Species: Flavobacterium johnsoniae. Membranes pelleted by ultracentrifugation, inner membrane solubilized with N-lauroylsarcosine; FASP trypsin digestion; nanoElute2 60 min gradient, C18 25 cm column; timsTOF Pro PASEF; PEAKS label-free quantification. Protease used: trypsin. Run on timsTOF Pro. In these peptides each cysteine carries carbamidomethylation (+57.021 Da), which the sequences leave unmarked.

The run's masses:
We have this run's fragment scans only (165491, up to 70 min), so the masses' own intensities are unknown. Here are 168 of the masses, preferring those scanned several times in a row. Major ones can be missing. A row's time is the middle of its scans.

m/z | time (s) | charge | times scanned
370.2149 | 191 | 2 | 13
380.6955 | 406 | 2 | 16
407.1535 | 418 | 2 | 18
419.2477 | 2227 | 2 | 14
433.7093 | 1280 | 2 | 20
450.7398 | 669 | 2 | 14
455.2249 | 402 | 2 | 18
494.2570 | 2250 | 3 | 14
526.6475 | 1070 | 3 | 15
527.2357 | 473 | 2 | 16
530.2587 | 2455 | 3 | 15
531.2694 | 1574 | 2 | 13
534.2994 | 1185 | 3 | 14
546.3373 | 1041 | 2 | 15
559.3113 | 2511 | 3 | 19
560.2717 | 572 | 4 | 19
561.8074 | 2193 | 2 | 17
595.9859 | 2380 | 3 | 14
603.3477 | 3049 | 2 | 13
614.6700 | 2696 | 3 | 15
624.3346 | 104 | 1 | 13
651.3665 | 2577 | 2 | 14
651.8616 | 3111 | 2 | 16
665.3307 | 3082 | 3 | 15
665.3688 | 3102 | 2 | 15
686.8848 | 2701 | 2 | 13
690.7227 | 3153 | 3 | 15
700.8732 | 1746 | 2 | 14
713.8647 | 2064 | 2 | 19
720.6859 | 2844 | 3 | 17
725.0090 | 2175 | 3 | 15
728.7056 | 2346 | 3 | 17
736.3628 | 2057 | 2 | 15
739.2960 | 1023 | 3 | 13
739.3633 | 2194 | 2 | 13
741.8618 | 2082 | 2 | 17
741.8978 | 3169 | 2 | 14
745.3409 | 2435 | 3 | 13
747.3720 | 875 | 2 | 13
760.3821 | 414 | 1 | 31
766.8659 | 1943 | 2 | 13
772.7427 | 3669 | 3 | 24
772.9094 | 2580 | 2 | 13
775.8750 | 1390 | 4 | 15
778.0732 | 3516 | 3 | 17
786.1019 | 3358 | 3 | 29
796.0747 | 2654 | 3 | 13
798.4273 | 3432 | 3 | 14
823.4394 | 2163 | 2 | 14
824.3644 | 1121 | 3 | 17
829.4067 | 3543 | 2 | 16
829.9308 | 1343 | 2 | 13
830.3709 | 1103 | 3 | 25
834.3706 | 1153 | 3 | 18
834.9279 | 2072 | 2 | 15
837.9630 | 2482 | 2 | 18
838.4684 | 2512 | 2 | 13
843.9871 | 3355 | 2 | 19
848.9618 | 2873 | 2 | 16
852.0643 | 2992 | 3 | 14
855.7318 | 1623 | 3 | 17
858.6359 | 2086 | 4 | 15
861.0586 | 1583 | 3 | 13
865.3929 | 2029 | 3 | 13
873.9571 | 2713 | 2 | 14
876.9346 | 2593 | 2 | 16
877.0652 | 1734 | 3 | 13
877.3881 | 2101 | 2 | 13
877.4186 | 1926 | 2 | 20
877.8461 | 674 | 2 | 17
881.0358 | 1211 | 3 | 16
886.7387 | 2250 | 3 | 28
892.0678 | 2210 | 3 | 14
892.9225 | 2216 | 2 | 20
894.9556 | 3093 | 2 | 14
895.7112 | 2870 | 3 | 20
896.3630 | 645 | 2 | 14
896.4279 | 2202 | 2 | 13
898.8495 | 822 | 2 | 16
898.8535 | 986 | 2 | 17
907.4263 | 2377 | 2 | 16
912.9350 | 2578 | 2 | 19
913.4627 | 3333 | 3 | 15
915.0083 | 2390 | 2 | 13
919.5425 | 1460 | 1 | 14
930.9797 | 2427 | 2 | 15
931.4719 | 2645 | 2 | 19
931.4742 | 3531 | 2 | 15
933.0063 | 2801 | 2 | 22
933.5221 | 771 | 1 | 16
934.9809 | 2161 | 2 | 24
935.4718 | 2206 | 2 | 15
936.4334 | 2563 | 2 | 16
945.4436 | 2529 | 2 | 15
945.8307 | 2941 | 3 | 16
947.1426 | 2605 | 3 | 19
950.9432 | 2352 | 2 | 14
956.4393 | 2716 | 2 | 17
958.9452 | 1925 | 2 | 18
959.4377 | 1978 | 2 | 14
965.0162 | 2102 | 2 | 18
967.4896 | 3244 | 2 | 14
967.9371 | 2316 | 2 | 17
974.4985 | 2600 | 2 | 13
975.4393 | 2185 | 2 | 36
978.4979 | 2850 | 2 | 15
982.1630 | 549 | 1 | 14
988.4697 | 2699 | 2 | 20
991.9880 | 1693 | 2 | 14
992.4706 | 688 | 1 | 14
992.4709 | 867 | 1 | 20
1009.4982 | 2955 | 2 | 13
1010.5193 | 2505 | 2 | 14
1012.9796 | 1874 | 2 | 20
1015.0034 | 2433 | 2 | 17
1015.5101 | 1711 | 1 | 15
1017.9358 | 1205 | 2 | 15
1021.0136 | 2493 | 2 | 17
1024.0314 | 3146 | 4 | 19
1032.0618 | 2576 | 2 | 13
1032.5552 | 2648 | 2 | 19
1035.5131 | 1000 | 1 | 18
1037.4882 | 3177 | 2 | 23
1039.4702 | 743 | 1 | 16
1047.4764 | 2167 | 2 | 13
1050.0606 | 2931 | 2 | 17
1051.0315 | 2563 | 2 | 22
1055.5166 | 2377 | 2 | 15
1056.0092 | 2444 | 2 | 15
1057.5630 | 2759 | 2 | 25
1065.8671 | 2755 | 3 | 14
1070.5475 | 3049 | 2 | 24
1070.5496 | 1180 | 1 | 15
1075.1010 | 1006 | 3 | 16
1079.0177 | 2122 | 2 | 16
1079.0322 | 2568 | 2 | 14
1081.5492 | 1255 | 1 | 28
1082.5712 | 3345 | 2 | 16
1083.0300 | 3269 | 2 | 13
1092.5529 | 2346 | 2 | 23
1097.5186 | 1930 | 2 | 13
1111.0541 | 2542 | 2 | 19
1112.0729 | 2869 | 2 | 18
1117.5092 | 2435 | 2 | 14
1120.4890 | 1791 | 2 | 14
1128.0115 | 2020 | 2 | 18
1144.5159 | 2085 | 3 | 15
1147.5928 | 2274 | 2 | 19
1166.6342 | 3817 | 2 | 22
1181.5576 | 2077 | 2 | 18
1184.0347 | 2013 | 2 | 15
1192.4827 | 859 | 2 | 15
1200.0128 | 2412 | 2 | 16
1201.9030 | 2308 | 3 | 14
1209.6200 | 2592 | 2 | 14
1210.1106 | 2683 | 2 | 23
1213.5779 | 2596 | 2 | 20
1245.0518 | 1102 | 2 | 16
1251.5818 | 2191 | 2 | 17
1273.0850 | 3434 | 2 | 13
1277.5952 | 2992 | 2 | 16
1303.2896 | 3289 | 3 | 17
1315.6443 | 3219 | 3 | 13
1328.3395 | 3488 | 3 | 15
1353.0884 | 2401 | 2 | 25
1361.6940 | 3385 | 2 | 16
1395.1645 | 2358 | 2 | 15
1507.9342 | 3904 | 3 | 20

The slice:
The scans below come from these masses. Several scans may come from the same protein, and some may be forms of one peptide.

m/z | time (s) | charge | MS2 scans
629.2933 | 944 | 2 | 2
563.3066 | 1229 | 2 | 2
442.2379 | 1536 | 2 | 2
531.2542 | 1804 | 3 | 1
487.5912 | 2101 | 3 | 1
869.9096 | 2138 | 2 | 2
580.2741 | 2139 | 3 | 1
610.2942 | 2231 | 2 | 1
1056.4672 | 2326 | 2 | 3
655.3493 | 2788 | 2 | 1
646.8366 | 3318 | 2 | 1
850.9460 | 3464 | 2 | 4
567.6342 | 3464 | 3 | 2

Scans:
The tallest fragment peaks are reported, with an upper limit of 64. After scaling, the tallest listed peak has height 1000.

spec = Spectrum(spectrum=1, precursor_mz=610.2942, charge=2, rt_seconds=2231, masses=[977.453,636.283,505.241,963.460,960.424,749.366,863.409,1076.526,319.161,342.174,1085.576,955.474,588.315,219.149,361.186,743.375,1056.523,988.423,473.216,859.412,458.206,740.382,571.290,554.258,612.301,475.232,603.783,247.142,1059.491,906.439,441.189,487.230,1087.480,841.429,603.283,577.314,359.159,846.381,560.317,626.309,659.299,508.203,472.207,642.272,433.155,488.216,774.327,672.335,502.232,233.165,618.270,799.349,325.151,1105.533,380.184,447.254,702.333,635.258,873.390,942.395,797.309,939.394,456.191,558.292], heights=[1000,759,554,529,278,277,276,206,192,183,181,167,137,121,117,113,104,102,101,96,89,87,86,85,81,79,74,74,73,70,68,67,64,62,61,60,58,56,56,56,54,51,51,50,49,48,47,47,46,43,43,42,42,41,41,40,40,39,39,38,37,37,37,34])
Matched peaks: y4 = 577.314, y5 = 740.382, y6 = 841.429, y7 = 955.474, y8 = 1056.523
Rank 1: YTNTYMWLK
How sure: probable

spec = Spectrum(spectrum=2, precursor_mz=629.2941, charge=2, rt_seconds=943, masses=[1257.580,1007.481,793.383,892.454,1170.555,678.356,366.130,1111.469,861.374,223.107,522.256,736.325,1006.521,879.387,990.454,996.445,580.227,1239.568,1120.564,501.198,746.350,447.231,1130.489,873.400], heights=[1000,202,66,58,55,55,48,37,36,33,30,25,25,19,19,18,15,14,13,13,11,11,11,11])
Matched peaks: y4 = 522.256, y5 = 678.356, y6 = 793.383, y7 = 892.454, y8 = 1007.481, y9 = 1170.555, b3 = 366.130, b5 = 580.227, b6 = 736.325, b8 = 996.445, b9 = 1111.469, y8-17 = 990.454, a2 = 223.107, p = 1257.580
Rank 1: SYDVDRPYDK
How sure: secure

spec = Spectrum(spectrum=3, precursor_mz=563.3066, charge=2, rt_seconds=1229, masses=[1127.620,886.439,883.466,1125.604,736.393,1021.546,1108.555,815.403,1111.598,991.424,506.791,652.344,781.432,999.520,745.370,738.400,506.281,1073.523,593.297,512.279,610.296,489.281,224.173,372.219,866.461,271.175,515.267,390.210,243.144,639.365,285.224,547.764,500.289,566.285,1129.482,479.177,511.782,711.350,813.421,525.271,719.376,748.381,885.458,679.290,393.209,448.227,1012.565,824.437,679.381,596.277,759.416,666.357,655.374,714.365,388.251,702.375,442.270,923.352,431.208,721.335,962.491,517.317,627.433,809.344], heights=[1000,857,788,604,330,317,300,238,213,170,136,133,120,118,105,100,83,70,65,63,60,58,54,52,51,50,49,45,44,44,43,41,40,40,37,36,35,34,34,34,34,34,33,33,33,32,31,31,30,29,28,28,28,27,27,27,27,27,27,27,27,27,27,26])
Matched peaks: y4 = 388.251, y6 = 679.381, y7 = 736.393, y8 = 883.466, y9^2 = 506.281, b2 = 243.144, b3 = 390.210, b5 = 610.296, y7-17 = 719.376, b6-17 = 721.335, p = 1125.604
Rank 1: NKFGYQLGAK
How sure: secure

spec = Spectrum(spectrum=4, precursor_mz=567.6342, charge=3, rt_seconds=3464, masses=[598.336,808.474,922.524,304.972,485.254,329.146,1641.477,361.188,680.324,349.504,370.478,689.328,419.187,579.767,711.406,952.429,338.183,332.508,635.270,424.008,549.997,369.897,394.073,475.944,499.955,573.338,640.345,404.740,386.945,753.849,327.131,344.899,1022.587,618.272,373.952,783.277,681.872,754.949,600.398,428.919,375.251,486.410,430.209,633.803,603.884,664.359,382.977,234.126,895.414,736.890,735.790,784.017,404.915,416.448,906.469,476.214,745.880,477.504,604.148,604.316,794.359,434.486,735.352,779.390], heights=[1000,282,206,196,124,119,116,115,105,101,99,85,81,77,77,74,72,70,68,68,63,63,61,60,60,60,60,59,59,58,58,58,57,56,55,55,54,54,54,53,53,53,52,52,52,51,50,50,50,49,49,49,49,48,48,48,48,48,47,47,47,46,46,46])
Matched peaks: y2 = 338.183, y3 = 485.254, y4 = 598.336, y6 = 808.474, y6^2 = 404.740, y7 = 922.524, b4 = 419.187, internal DVN = 329.146, internal VNF = 361.188, internal FDVN = 476.214
Rank 1: GFDVNFVNPIIFYR
How sure: secure

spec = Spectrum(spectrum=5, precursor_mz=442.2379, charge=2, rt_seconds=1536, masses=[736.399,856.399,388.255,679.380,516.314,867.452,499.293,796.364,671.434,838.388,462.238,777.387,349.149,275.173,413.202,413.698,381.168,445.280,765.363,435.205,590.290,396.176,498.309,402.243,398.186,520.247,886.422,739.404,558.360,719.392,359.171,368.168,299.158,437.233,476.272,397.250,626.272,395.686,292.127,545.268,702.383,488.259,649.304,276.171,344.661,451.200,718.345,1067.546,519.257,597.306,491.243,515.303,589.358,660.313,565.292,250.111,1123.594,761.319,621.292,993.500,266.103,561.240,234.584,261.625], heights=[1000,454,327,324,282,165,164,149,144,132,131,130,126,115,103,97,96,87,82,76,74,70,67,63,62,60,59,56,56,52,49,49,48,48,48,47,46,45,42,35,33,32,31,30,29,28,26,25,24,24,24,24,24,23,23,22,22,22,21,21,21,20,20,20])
Against scan 3, this peptide measures about 242.14 Da lighter. Recurring here: that scan's y4, y6 and y7.
Matched peaks: y3 = 275.173, y4 = 388.255, y5 = 516.314, y6 = 679.380, y7 = 736.399, y5-17 = 499.293, b6-17 = 649.304, internal GYQ = 349.149, internal GYQL = 462.238
Rank 1: FGYQLGAK
How sure: secure

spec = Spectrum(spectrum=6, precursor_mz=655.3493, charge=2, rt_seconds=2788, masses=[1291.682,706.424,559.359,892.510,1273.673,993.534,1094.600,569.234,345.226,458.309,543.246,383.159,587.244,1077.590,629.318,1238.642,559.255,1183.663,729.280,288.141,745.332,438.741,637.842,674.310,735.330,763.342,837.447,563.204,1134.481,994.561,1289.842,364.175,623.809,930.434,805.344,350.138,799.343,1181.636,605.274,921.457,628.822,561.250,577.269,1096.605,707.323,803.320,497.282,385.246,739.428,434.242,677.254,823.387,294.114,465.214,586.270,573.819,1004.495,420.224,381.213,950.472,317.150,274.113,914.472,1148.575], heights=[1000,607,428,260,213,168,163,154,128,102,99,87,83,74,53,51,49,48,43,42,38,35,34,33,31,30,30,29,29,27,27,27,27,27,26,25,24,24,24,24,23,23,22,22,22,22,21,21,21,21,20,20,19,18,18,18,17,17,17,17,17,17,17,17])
Matched peaks: y3 = 345.226, y4 = 458.309, y5 = 559.359, y6 = 706.424, y7 = 892.510, y8^2 = 497.282, y9 = 1094.600, y10 = 1181.636, b3 = 317.150, y9-17 = 1077.590, b5-18 = 586.270, b5-17 = 587.244, b9-18 = 1004.495, internal TIGL = 385.246
Rank 1: QSTTWFTIGLR
How sure: secure

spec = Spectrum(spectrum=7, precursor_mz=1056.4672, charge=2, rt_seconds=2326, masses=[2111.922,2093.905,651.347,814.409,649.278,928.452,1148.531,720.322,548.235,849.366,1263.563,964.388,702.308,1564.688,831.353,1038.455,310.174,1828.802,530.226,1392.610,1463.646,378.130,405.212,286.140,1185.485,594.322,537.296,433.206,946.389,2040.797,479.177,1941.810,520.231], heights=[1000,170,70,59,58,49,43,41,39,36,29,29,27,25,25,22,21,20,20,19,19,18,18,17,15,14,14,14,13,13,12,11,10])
Matched peaks: y2 = 310.174, y4 = 537.296, y5 = 594.322, y6 = 651.347, y7 = 814.409, y8 = 928.452, y10 = 1148.531, y11 = 1263.563, y12 = 1392.610, y13 = 1463.646, y14 = 1564.688, y17 = 1941.810, b3 = 286.140, b4 = 433.206, b5 = 548.235, b6 = 649.278, b7 = 720.322, b8 = 849.366, b9 = 964.388, b5-18 = 530.226, b7-18 = 702.308, b8-18 = 831.353, b9-18 = 946.389, a4 = 405.212, p = 2111.922, internal DFD = 378.130, internal DFDT = 479.177
Rank 1: GLDFDTAEDGYNYGGNIYK
How sure: secure

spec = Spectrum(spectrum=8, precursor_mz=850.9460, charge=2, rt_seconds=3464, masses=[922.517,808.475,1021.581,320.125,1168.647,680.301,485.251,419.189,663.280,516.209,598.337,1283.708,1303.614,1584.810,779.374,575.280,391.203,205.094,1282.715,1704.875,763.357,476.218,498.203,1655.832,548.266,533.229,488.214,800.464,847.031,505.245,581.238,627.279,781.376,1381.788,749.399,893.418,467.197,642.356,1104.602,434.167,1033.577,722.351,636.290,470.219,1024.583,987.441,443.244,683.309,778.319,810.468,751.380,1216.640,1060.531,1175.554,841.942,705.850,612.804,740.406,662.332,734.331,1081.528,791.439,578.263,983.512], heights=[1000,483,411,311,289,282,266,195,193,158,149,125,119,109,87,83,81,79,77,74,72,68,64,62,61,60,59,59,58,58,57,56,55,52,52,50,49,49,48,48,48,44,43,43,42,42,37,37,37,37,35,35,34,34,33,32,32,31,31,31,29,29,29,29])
The same neutral mass as scan 4, in a different charge state and at about the same time. Shared peaks include that scan's b4, y3, y4, y6 and y7.
Matched peaks: y3 = 485.251, y4 = 598.337, y6 = 808.475, y7 = 922.517, y8 = 1021.581, y9 = 1168.647, y10 = 1282.715, y11 = 1381.788, b2 = 205.094, b3 = 320.125, b4 = 419.189, b5 = 533.229, b6 = 680.301, b7 = 779.374, b8 = 893.418, b11 = 1216.640, y6-17 = 791.439, b5-17 = 516.209, b6-17 = 663.280, a5 = 505.245, a7 = 751.380, p-18^2 = 841.942, internal FDVN = 476.218
Rank 1: GFDVNFVNPIIFYR
How sure: secure

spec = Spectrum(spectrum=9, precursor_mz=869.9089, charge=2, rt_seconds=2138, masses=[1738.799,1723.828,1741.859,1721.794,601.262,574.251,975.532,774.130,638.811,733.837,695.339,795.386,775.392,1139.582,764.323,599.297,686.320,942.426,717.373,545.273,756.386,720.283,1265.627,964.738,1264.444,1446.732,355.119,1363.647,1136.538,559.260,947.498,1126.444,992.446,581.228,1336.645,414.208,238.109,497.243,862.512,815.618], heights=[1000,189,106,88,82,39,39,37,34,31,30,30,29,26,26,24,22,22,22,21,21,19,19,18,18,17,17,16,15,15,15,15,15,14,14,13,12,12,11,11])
Matched peaks: y6 = 775.392, y11^2 = 695.339, b5 = 601.262, b6 = 764.323, b11 = 1363.647
Rank 1: FMANHYLSWNVSNR
How sure: probable

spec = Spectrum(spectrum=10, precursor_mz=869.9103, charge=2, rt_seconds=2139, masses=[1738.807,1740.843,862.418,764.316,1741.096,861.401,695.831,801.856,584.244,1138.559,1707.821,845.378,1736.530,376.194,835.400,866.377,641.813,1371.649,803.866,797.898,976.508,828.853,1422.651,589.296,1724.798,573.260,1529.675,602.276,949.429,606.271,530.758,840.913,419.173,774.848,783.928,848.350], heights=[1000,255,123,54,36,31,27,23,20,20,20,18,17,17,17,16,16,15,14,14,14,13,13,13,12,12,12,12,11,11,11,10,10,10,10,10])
Matched peaks: y3 = 376.194, y5 = 589.296, y7 = 862.418, y9 = 1138.559, b6 = 764.316, y7-17 = 845.378, y11-18 = 1371.649, p-17^2 = 861.401, p = 1738.807
Rank 1: FMANHYLSWNVSNR
How sure: probable

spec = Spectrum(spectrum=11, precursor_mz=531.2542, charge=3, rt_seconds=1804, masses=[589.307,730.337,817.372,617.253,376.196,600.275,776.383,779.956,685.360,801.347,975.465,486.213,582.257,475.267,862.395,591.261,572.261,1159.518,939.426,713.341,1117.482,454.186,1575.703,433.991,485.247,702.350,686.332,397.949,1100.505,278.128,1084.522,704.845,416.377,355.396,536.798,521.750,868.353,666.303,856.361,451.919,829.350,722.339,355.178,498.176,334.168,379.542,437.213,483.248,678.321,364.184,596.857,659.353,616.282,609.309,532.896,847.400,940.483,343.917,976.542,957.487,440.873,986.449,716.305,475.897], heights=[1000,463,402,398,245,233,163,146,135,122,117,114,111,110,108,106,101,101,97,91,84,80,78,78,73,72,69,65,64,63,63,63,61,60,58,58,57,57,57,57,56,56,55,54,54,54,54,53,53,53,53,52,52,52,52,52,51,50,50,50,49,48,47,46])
Relative to scan 10, this peptide measures about 147.07 Da lighter. The peaks in common include scan 10's y3 and y5. Moved by the same mass: scan 10's b6 to 617.253 (b5 here).
Matched peaks: y3 = 376.196, y4 = 475.267, y5 = 589.307, b4 = 454.186, b5 = 617.253, b6 = 730.337, b7 = 817.372, b9 = 1117.482, y8-18 = 957.487, y11-18^2 = 686.332, y12-17^2 = 722.339, b10-17^2 = 600.275, internal ANHY = 486.213
Rank 1: MANHYLSWNVSNR
How sure: secure

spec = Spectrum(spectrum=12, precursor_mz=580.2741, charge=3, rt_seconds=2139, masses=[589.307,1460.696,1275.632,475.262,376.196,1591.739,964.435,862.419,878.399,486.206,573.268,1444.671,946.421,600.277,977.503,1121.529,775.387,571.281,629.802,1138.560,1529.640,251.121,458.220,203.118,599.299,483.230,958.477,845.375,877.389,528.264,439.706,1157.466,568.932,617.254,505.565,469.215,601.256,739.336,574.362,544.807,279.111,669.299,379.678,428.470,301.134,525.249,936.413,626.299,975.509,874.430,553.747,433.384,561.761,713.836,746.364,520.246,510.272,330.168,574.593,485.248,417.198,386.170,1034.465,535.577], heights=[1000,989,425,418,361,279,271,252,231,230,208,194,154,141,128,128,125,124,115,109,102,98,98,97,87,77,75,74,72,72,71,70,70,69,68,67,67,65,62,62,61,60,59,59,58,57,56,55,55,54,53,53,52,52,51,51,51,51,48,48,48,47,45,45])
Same neutral mass as scan 10, at another charge and at about the same time. The peaks in common include scan 10's y3, y5, y7 and y9.
Matched peaks: y3 = 376.196, y4 = 475.262, y5 = 589.307, y6 = 775.387, y7 = 862.419, y8 = 975.509, y9 = 1138.560, y10 = 1275.632, y12 = 1460.696, y13 = 1591.739, b2 = 279.111, b5 = 601.256, b5^2 = 301.134, b7 = 877.389, b8 = 964.435, y6-17^2 = 379.678, y7-17 = 845.375, y8-17 = 958.477, y9-17 = 1121.529, y10-17^2 = 629.802, b8-18 = 946.421, a2 = 251.121, p-17^3 = 574.593
Rank 1: FMANHYLSWNVSNR
How sure: secure

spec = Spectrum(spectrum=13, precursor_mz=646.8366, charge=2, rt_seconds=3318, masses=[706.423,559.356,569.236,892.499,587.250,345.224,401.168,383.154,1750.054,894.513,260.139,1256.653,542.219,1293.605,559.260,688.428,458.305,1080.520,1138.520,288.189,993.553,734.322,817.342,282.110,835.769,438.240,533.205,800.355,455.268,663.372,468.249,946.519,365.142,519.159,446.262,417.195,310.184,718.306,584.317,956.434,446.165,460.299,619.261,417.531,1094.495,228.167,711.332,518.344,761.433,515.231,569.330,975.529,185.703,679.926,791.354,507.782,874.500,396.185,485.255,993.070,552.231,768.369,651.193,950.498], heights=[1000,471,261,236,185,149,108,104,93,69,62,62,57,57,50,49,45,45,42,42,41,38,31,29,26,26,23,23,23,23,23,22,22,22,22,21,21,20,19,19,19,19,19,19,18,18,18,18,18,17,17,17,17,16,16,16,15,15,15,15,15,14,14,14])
Relative to scan 6, this peptide measures about 17.03 Da lighter. Shared peaks include that scan's y3, y4, y5, y6 and y7.
Matched peaks: y3 = 345.224, y4 = 458.305, y5 = 559.356, y6 = 706.423, y7 = 892.499, y8 = 993.553, b4 = 401.168, b5 = 587.250, b6 = 734.322, y7-18 = 874.500, y7-17^2 = 438.240, y8-18 = 975.529, b3-18 = 282.110, b4-18 = 383.154, b5-18 = 569.236, b7-18 = 817.342
Rank 1: [-17.0265]-QSTTWFTIGLR
How sure: secure

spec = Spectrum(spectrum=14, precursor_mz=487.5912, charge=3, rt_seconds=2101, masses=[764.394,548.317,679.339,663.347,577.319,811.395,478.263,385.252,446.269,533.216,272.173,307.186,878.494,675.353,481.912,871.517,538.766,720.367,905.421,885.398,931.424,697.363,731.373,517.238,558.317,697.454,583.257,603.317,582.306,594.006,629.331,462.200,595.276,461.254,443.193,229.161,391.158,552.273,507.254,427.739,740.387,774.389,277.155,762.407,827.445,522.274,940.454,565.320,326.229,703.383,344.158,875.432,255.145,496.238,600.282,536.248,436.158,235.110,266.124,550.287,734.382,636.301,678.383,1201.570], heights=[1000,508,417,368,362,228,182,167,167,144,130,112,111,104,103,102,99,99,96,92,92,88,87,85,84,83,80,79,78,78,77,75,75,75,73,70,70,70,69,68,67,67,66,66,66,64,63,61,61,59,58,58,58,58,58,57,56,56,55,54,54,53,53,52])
Matched peaks: y3 = 446.269, y4 = 577.319, y5 = 740.387, b9 = 1201.570, b5-17 = 603.317, b6-18 = 703.383, p-17^3 = 481.912
Rank 1: IKYTNTYMWLK
How sure: probable

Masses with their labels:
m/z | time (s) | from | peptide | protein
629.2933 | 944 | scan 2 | SYDVDRPYDK | remB
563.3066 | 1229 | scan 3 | NKFGYQLGAK | remB
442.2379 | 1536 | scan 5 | FGYQLGAK | remB
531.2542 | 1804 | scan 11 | MANHYLSWNVSNR | remB
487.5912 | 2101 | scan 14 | IKYTNTYMWLK | remB
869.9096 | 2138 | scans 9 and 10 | FMANHYLSWNVSNR | remB
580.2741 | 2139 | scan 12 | FMANHYLSWNVSNR | remB
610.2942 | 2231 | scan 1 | YTNTYMWLK | remB
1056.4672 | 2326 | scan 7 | GLDFDTAEDGYNYGGNIYK | remB
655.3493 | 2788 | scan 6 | QSTTWFTIGLR | remB
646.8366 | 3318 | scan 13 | [-17.0265]-QSTTWFTIGLR | remB
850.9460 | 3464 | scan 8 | GFDVNFVNPIIFYR | remB
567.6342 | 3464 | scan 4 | GFDVNFVNPIIFYR | remB

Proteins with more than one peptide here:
- Scans 1, 2, 3, 4, 5, 6, 7, 8, 9, 10, 11, 12, 13 and 14: 10 peptides of RemB (remB, A5FJC9). These scans cover residues 397-407, 423-436, 454-467, 519-528, 602-630 and 682-692 of its 702 residues.